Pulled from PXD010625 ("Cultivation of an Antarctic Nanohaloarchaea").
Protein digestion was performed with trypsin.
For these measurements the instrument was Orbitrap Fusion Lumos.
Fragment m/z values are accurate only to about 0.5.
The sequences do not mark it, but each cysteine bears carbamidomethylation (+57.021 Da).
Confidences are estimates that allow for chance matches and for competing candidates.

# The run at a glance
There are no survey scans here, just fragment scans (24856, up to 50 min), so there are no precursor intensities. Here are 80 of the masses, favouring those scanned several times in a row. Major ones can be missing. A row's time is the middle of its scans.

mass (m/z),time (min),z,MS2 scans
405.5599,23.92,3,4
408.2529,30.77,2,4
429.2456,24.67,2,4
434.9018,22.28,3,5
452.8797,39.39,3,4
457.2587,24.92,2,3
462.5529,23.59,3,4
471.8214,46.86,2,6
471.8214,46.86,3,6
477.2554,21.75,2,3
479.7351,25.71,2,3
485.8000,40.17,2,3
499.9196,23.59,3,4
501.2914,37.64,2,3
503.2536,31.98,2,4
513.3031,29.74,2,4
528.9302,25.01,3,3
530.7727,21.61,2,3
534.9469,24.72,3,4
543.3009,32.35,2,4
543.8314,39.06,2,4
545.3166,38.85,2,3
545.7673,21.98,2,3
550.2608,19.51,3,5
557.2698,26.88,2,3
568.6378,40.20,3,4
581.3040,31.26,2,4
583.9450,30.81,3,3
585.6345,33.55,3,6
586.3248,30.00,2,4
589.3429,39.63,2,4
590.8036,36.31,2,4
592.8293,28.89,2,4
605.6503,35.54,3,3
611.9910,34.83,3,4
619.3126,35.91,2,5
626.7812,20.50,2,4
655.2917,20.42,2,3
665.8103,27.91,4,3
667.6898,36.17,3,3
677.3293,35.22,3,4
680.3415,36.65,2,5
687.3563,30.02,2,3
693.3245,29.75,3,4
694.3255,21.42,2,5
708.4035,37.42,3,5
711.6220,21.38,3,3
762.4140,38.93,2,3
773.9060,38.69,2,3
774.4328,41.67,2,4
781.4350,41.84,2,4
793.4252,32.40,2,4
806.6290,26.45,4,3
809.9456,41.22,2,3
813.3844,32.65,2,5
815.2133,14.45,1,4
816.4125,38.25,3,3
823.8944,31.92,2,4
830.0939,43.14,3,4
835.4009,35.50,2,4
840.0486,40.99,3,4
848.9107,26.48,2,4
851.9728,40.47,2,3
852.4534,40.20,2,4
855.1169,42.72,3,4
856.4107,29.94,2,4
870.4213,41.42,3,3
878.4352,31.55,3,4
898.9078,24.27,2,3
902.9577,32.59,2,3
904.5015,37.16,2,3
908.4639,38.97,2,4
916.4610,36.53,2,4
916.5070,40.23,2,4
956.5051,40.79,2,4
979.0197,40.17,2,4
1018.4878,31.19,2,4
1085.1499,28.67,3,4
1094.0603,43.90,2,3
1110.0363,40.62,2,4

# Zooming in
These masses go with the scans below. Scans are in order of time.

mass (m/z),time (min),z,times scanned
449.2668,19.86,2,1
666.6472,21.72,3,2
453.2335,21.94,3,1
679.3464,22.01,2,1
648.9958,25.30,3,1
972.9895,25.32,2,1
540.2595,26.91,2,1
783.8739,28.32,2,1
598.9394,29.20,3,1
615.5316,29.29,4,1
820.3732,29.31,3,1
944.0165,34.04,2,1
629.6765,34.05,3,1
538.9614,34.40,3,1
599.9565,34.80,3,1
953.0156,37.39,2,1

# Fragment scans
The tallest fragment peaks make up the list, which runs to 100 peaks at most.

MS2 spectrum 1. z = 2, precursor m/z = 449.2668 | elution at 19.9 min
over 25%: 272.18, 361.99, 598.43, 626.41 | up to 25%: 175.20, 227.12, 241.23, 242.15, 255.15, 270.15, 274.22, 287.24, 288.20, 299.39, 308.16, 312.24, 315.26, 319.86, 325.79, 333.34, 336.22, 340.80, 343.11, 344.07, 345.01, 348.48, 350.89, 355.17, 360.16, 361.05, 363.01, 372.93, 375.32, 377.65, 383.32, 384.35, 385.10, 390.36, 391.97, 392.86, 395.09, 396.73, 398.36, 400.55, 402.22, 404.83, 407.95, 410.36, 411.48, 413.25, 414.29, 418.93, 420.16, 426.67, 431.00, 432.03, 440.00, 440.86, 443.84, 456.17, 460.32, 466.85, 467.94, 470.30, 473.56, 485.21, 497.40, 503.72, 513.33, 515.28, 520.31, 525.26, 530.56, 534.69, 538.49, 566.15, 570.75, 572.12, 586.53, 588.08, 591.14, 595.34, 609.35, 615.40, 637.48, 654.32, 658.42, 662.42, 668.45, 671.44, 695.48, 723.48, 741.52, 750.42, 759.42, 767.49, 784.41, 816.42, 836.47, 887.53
Peak annotations: 626.41 b(5), 272.18 y(2), 767.49 y(6)-NH3, 654.32 y(5)-NH3, 392.86 y(6)++, 175.20 y(1), 515.28 y(4), 784.41 y(6), 723.48 b(6), 609.35 b(5)-NH3, 227.12 b(2), 671.44 y(5)
Candidates:
#1 ILRNEPR	75%

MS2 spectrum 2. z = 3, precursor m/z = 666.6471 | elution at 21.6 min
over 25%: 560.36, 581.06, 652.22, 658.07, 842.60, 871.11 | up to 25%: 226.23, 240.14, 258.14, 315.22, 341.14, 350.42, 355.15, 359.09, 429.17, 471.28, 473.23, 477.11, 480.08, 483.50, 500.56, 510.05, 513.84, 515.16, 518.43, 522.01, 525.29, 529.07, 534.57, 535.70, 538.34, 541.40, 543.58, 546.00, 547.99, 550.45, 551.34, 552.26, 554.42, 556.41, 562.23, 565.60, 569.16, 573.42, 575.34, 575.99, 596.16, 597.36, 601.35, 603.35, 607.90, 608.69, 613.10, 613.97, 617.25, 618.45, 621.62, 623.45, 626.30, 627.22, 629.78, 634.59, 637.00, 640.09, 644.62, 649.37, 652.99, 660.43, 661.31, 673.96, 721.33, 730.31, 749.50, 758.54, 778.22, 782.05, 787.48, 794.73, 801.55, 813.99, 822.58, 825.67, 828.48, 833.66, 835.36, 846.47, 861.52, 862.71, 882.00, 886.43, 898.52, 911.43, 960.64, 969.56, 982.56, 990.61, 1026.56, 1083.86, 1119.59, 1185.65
Peak annotations: -
Candidates: unknown

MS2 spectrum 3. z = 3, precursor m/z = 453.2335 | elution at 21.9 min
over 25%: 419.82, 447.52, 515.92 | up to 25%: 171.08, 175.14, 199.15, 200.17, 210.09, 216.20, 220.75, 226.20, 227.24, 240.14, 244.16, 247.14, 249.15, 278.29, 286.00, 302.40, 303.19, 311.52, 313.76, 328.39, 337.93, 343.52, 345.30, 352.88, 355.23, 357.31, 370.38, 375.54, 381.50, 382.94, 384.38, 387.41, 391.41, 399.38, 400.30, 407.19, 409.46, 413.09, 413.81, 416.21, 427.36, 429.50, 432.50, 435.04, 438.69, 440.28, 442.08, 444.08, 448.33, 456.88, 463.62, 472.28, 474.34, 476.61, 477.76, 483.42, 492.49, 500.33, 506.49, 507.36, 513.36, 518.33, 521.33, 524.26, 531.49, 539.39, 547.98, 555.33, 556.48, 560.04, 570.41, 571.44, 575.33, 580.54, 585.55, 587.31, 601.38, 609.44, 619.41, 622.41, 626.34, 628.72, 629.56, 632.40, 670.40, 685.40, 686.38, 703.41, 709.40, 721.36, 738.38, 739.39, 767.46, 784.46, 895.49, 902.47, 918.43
Peak annotations: 419.82 y(11)+++, 447.52 prec-H2O+++, 515.92 y(9)++, 571.44 y(10)-H2O++, 626.34 y(6), 580.54 y(10)++, 440.28 y(4), 902.47 y(8), 739.39 y(7), 628.72 y(11)++, 303.19 y(3), 555.33 y(5), 220.75 y(4)++, 171.08 a(2), 199.15 b(2), 175.14 y(1), 619.41 b(5), 556.48 y(5) M+1, 918.43 b(8)
Candidates:
#1 TPEKYIADHGAR	99%

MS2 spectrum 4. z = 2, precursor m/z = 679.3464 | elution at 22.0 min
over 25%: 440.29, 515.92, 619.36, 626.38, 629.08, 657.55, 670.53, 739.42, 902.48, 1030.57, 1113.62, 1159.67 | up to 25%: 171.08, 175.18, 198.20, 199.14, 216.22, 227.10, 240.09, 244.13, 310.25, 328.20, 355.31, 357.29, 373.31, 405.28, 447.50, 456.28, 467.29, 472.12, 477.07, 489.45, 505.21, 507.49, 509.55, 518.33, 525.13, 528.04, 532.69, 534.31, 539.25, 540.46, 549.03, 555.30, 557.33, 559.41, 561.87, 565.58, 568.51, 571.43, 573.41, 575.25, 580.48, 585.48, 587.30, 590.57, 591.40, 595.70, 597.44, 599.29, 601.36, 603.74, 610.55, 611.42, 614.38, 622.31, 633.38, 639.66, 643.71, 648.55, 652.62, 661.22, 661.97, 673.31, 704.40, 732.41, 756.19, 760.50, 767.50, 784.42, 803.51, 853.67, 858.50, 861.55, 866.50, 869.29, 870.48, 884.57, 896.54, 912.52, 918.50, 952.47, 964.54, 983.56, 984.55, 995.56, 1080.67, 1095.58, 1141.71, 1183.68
Same neutral mass as scan 3, at another charge and at about the same time. Shared peaks include that scan's y(4), y(5), y(6), y(7), y(8), y(9)++, y(10)++ and y(11)++.
Peak annotations: 902.48 y(8), 670.53 prec-H2O++, 629.08 y(11)++, 739.42 y(7), 440.29 y(4), 1030.57 y(9), 626.38 y(6), 515.92 y(9)++, 1159.67 y(10), 619.36 b(5), 918.50 b(8), 580.48 y(10)++, 571.43 y(10)-H2O++, 555.30 y(5), 456.28 b(4), 601.36 b(5)-H2O, 328.20 b(3), 732.41 b(6), 591.40 a(5), 803.51 b(7), 1095.58 b(10)-NH3, 199.14 b(2), 884.57 y(8)-H2O, 310.25 b(3)-H2O, 171.08 a(2), 704.40 a(6), 175.18 y(1), 1141.71 y(10)-H2O, 1183.68 b(11)
Candidates:
#1 TPEKYIADHGAR	99%

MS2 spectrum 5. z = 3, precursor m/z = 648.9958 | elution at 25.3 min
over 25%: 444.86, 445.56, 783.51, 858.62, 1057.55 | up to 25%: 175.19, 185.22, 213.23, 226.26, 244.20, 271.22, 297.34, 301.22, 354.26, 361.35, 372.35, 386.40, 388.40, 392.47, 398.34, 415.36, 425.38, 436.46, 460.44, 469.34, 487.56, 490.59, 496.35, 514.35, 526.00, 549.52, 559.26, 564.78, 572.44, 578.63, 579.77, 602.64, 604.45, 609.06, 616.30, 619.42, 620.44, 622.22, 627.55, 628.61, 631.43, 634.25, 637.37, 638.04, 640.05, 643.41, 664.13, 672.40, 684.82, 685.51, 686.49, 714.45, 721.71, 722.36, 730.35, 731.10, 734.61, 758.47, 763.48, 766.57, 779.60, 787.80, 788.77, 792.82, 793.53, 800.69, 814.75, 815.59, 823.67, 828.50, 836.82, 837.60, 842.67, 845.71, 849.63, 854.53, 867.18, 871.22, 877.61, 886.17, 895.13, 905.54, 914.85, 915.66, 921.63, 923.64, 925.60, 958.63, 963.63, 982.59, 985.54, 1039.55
Peak annotations: 444.86 y(7)++, 1057.55 b(10), 867.18 y(15)++, 643.41 prec-H2O+++, 487.56 y(12)+++, 425.38 y(10)+++, 886.17 b(16)++, 185.22 a(2), 637.37 y(10)++, 619.42 y(5), 175.19 y(1), 213.23 b(2), 828.50 b(8), 620.44 y(5) M+1
Candidates:
#1 VISADADRNDLREEVSR	99%

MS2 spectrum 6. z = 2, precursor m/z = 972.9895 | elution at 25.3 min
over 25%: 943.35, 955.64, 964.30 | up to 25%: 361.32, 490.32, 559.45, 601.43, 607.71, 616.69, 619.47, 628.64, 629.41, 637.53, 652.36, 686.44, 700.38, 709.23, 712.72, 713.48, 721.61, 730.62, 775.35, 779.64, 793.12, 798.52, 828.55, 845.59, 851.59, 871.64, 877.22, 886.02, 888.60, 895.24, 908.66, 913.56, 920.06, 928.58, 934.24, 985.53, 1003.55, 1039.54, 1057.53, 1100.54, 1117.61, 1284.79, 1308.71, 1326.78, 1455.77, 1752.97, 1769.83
The same neutral mass as scan 5, in a different charge state and at about the same time. The peaks in common include that scan's b(8), b(10), b(16)++, y(5) and y(10)++.
Peak annotations: 964.30 prec-H2O++, 637.53 y(10)++, 1057.53 b(10), 886.02 b(16)++, 730.62 y(12)++, 721.61 y(12)-H2O++, 888.60 y(7), 628.64 y(10)-H2O++, 828.55 b(8), 877.22 b(16)-H2O++, 871.64 y(7)-NH3, 619.47 y(5), 1039.54 b(10)-H2O, 490.32 y(4), 1752.97 b(16)-H2O, 1326.78 b(12), 361.32 y(3), 1455.77 b(13)
Candidates:
#1 VISADADRNDLREEVSR	99%

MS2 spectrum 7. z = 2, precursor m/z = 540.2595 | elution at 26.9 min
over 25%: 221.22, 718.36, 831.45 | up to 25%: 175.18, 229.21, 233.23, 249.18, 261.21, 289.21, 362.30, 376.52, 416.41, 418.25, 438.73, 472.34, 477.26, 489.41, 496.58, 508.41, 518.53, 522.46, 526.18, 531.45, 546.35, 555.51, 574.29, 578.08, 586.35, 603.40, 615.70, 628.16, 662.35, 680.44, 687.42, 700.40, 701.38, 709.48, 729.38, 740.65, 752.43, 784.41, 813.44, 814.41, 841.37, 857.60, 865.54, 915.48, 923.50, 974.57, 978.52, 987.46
Peak annotations: 831.45 y(7), 718.36 y(6), 221.22 a(2), 603.40 y(5), 249.18 b(2), 489.41 y(4), 814.41 y(7)-NH3, 418.25 y(3), 978.52 y(8), 531.45 prec-H2O++, 701.38 y(6)-NH3, 289.21 y(2), 416.41 y(7)++
Candidates:
#1 TFLDNAENR	99%

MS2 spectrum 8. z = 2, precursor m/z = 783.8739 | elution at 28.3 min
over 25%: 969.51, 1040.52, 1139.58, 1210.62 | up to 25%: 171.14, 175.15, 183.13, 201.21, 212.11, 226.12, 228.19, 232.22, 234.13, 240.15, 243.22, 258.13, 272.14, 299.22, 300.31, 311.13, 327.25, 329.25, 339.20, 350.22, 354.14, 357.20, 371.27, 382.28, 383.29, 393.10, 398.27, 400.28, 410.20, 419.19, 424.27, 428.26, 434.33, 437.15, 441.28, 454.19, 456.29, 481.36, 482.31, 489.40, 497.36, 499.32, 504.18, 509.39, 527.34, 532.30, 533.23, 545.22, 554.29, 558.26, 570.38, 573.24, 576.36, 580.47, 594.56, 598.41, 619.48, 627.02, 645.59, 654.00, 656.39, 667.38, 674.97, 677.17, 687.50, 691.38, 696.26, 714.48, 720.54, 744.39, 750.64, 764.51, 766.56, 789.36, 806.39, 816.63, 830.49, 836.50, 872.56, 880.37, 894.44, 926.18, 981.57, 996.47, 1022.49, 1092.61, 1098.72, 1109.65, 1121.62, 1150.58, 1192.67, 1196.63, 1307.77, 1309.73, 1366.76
Peak annotations: 1040.52 y(10), 1210.62 y(12), 1139.58 y(11), 969.51 y(9), 806.39 y(8), 691.38 y(7), 576.36 y(6), 428.26 b(5), 410.20 b(5)-H2O, 339.20 b(4)-H2O, 258.13 b(3), 329.25 a(4), 1366.76 y(14), 499.32 a(6), 400.28 a(5), 357.20 b(4), 527.34 b(6), 1022.49 y(10)-H2O, 509.39 b(6)-H2O, 1192.67 y(12)-H2O, 1121.62 y(11)-H2O, 489.40 y(5), 183.13 b(2)-H2O, 327.25 y(3)-H2O, 598.41 b(7)
Candidates:
#1 EAGVAVAYDDSGSIGR	99%

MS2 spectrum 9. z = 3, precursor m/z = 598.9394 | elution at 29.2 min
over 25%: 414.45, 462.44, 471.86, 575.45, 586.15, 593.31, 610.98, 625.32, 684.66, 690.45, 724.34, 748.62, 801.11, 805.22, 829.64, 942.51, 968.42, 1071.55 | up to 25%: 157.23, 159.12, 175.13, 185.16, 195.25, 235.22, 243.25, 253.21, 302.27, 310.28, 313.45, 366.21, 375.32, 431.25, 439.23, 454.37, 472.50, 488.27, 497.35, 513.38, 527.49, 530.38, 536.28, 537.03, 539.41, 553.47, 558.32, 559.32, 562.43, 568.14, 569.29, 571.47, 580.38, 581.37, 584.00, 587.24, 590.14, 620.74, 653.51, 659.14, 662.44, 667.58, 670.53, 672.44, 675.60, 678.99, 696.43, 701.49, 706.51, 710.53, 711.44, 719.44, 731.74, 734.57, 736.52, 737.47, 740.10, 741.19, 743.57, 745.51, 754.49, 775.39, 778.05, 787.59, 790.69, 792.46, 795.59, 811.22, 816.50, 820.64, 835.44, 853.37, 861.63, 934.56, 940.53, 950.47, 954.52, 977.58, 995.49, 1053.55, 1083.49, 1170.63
Peak annotations: 829.64 y(14)++, 593.31 prec-H2O+++, 690.45 y(6), 968.42 b(8), 610.98 b(10)++, 575.45 y(5), 1071.55 y(9), 414.45 y(7)++, 625.32 b(5), 942.51 y(8), 724.34 b(6), 462.44 y(4), 801.11 y(13)++, 471.86 y(8)++, 586.15 y(10)++, 853.37 b(7), 1170.63 y(10), 678.99 y(11)++, 553.47 b(9)++ or y(14)+++, 667.58 b(11)++, 743.57 y(12)++, 527.49 y(9)-H2O++, 439.23 b(4), 734.57 y(12)-H2O++, 195.25 b(2), 1053.55 y(9)-H2O, 536.28 y(9)++, 754.49 b(13)++, 745.51 b(13)-H2O++, 159.12 immonium W, 175.13 y(1), 375.32 y(3), 672.44 y(6)-H2O, 310.28 b(3), 157.23 y(1)-H2O
Candidates:
#1 HGDEWVEDHDLSSLR	99%

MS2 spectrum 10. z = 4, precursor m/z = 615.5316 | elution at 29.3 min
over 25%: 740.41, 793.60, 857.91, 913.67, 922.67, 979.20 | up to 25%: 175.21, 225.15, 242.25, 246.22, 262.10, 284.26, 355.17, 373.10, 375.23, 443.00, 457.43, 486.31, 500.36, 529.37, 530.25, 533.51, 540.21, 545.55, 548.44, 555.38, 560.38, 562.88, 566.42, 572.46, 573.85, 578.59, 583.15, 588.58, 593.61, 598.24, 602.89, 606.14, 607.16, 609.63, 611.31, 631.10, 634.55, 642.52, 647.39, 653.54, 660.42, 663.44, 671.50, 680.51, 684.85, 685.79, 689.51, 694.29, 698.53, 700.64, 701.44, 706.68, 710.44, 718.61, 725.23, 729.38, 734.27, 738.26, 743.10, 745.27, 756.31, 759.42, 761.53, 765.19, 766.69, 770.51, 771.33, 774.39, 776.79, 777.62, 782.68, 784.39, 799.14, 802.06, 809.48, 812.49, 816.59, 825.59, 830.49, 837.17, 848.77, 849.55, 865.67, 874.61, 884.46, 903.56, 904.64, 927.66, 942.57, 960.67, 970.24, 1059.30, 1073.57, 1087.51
Peak annotations: 922.67 y(14)++, 979.20 y(15)++, 857.91 y(13)++, 793.60 y(12)++, 743.10 y(11)++, 706.68 y(16)+++, 611.31 prec-H2O++++, 642.52 y(9)++, 1059.30 y(16)++, 242.25 b(2), 573.85 y(8)++, 884.46 y(6), 443.00 y(6)++, 598.24 b(5)-H2O, 529.37 y(12)+++, 685.79 y(10)++, 756.31 y(5), 175.21 y(1), 745.27 b(6)
Candidates:
#1 LQTCIEETNSHFDQYRFDR	99%

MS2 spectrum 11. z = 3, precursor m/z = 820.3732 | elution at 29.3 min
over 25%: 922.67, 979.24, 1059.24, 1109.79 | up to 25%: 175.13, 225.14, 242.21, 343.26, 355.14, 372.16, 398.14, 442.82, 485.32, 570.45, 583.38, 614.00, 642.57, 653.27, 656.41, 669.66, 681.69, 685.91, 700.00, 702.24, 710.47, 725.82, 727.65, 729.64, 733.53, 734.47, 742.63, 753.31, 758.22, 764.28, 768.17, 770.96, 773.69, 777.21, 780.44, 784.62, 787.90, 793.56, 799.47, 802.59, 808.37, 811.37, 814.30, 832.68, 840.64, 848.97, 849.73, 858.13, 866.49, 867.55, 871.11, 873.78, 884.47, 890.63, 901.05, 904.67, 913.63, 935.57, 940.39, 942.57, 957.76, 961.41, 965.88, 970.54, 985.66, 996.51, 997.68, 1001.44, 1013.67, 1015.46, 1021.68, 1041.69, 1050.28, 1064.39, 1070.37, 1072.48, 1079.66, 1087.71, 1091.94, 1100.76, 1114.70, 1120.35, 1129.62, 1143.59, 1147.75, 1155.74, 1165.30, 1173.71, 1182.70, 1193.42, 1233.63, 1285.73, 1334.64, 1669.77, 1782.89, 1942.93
The same neutral mass as scan 10, at another charge and at about the same time. Shared peaks include scan 10's y(6), y(9)++, y(10)++, y(12)++, y(13)++, y(14)++, y(15)++ and y(16)++.
Peak annotations: 1109.79 y(17)++, 922.67 y(14)++, 1059.24 y(16)++, 979.24 y(15)++, 858.13 y(13)++, 1100.76 y(17)-H2O++, 793.56 y(12)++, 913.63 y(14)-H2O++, 1165.30 y(18)-NH3++, 884.47 y(6), 1050.28 y(16)-H2O++ or y(16)-NH3++, 242.21 b(2), 866.49 y(6)-H2O, 1173.71 y(18)++, 175.13 y(1), 685.91 y(10)++, 1129.62 y(8)-NH3, 642.57 y(9)++, 485.32 b(4)-H2O, 225.14 b(2)-NH3, 867.55 y(6)-H2O M+1, 343.26 b(3)
Candidates:
#1 LQTCIEETNSHFDQYRFDR	99%

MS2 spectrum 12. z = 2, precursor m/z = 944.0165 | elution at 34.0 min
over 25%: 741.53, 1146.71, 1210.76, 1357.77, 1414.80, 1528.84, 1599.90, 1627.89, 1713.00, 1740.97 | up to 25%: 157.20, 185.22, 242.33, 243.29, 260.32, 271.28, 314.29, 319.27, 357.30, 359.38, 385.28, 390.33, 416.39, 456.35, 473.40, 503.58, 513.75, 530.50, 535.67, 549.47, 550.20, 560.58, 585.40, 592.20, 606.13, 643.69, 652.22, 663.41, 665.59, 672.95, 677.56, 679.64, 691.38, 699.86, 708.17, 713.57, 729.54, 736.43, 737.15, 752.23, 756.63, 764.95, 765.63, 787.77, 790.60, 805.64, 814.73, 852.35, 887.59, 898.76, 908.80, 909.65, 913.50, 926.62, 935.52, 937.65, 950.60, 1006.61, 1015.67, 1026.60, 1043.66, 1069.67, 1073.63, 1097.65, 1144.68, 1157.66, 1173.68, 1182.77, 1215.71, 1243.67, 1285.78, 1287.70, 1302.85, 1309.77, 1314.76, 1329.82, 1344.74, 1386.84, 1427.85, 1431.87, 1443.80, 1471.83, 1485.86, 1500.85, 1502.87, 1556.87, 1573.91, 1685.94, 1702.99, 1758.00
Peak annotations: 1599.90 a(16), 1627.89 b(16), 1528.84 b(15), 1210.76 b(11), 1713.00 a(17), 1740.97 b(17), 1357.77 b(12), 1146.71 y(11), 1414.80 b(13), 741.53 b(7), 1097.65 b(10), 787.77 y(15)++, 1329.82 a(12), 260.32 y(2), 937.65 b(9), 1471.83 b(14), 530.50 y(6), 1500.85 a(15), 1285.78 y(12)-NH3, 1443.80 a(14), 1702.99 y(16), 950.60 y(9), 549.47 b(10)++, 677.56 y(7), 852.35 y(16)++, 606.13 b(11)++, 1573.91 y(15), 1302.85 y(12), 909.65 a(9), 1502.87 y(14), 652.22 y(12)++, 1431.87 y(13), 157.20 a(2), 473.40 y(5), 314.29 b(3), 185.22 b(2), 1556.87 y(15)-NH3, 790.60 y(8), 416.39 y(4), 385.28 b(4), 1485.86 y(14)-NH3, 1386.84 a(13), 713.57 a(7), 1069.67 a(10), 359.38 y(3), 242.33 y(2)-H2O, 585.40 b(6), 357.30 a(4), 1685.94 y(16)-NH3
Candidates:
#1 AIEAAERPVCLFGGGVIK	90%

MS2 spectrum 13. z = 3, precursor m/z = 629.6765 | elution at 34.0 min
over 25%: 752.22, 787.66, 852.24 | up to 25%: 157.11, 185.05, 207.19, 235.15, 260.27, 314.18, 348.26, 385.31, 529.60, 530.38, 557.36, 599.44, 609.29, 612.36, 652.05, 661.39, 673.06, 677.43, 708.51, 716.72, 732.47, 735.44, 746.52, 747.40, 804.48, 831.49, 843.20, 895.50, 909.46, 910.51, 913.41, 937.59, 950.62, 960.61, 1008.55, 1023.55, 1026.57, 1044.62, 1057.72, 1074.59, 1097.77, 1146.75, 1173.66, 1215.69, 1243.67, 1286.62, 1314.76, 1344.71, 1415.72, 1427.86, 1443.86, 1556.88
Same neutral mass as scan 12, in a different charge state and at about the same time. The peaks in common include that scan's y(2), y(6), y(7), y(9), y(11), y(12)++, y(15)++ and y(16)++.
Peak annotations: 852.24 y(16)++, 787.66 y(15)++, 752.22 y(14)++, 716.72 y(13)++, 157.11 a(2), 909.46 a(9), 843.20 y(16)-H2O++, 530.38 y(6), 677.43 y(7), 185.05 b(2), 652.05 y(12)++, 1556.88 y(15)-NH3, 314.18 b(3), 1146.75 y(11), 950.62 y(9), 260.27 y(2), 937.59 b(9)
Candidates:
#1 AIEAAERPVCLFGGGVIK	99%

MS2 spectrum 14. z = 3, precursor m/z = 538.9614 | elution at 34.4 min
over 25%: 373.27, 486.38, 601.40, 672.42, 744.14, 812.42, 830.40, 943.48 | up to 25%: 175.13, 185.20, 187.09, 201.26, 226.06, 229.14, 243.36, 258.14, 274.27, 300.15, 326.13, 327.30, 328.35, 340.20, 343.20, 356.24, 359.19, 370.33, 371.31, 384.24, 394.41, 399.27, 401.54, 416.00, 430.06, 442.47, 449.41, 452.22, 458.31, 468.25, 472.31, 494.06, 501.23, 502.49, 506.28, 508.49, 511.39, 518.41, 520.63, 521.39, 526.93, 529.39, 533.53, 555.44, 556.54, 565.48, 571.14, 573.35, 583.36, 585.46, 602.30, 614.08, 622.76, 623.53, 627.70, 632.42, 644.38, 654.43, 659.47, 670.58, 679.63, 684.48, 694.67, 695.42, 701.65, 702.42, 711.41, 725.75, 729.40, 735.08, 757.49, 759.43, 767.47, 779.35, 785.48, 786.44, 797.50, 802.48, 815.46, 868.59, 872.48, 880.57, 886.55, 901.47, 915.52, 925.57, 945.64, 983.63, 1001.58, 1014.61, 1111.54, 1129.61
Peak annotations: 672.42 y(6), 601.40 y(5), 830.40 b(8), 486.38 y(4), 373.27 y(3), 744.14 y(13)++, 943.48 b(9), 812.42 b(8)-H2O, 1129.61 y(10) or b(11), 679.63 y(12)++, 735.08 y(13)-H2O++, 1001.58 y(9), 886.55 y(8), 785.48 y(7), 565.48 y(10)++ or b(11)++, 622.76 y(11)++, 729.40 b(7), 458.31 a(5), 274.27 y(2), 925.57 b(9)-H2O, 258.14 b(3), 583.36 y(5)-H2O, 175.13 y(1), 654.43 y(6)-H2O, 786.44 y(7) M+1, 1014.61 b(10), 602.30 y(5) M+1
Candidates:
#1 GAELDKDTLADLVVR	99%

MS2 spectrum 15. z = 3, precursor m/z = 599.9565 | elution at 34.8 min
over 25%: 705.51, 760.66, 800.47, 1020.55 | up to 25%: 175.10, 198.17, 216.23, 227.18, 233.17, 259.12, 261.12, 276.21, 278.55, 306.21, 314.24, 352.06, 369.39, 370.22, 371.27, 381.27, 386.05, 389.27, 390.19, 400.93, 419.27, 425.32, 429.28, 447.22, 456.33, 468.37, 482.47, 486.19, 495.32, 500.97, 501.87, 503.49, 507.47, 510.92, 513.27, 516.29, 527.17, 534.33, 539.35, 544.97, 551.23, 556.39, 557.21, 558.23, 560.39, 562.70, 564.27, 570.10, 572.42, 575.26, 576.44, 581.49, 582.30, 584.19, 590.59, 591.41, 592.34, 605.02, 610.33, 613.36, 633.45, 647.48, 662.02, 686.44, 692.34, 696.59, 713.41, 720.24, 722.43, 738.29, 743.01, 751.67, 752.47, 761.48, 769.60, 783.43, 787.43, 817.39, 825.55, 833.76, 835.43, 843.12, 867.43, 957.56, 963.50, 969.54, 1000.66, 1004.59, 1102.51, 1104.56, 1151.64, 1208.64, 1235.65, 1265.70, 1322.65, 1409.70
Peak annotations: 800.47 y(6), 760.66 y(14)-H2O++, 1020.55 y(8), 705.51 y(13)++, 233.17 a(2), 400.93 y(6)++, 662.02 y(12)++, 556.39 y(4), 769.60 y(14)++, 510.92 y(8)++, 963.50 y(7), 1322.65 y(12), 1409.70 y(13), 843.12 y(15)++, 576.44 y(9)++, 605.02 y(10)++, 633.45 y(11)++, 261.12 b(2), 419.27 y(3), 1151.64 y(9), 1265.70 y(11), 389.27 b(3), 306.21 y(2), 557.21 y(4) M+1, 1208.64 y(10), 783.43 y(6)-NH3, 175.10 y(1), 647.48 b(7), 686.44 y(5)-NH3, 835.43 b(9)
Candidates:
#1 IFQSGGGMGYPFHLMR	99%

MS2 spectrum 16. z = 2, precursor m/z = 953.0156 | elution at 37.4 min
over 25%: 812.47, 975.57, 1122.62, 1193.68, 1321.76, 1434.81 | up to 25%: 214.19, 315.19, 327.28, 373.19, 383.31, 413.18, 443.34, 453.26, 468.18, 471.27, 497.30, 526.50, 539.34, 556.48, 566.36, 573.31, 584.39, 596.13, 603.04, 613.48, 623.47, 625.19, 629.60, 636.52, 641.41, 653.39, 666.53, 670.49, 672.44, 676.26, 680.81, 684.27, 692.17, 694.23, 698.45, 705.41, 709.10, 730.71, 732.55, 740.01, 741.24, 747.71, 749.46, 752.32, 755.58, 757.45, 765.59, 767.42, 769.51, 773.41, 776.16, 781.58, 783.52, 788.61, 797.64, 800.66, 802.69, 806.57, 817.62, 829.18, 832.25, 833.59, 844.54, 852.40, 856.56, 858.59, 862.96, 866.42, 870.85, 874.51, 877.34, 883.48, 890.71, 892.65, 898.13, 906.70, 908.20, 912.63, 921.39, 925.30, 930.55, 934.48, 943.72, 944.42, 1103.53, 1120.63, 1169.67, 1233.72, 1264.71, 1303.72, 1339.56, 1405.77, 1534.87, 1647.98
Peak annotations: 1321.76 y(12), 1434.81 y(13), 1193.68 y(10), 1122.62 y(9), 975.57 y(8), 812.47 y(7), 1264.71 y(11), 471.27 b(5), 1405.77 a(14), 930.55 b(10), 453.26 b(5)-H2O, 584.39 b(6), 623.47 b(7)-H2O, 783.52 b(9), 556.48 a(6), 443.34 a(5), 1303.72 y(12)-H2O, 373.19 y(3), 613.48 a(7), 315.19 a(4), 641.41 b(7), 566.36 b(6)-H2O, 698.45 y(6)-NH3
Candidates:
#1 DGLGKIGAAFYPDQVVVR	99%

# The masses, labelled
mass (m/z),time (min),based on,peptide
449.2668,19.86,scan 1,ILRNEPR (uncertain)
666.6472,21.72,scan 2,unlabelled
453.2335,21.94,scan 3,TPEKYIADHGAR
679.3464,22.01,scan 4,TPEKYIADHGAR
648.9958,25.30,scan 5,VISADADRNDLREEVSR
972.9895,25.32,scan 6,VISADADRNDLREEVSR
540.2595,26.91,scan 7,TFLDNAENR
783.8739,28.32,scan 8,EAGVAVAYDDSGSIGR
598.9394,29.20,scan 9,HGDEWVEDHDLSSLR
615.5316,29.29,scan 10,LQTCIEETNSHFDQYRFDR
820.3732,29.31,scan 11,LQTCIEETNSHFDQYRFDR
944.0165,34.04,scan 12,AIEAAERPVCLFGGGVIK
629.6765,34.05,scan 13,AIEAAERPVCLFGGGVIK
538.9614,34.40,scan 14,GAELDKDTLADLVVR
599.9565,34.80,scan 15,IFQSGGGMGYPFHLMR
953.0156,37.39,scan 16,DGLGKIGAAFYPDQVVVR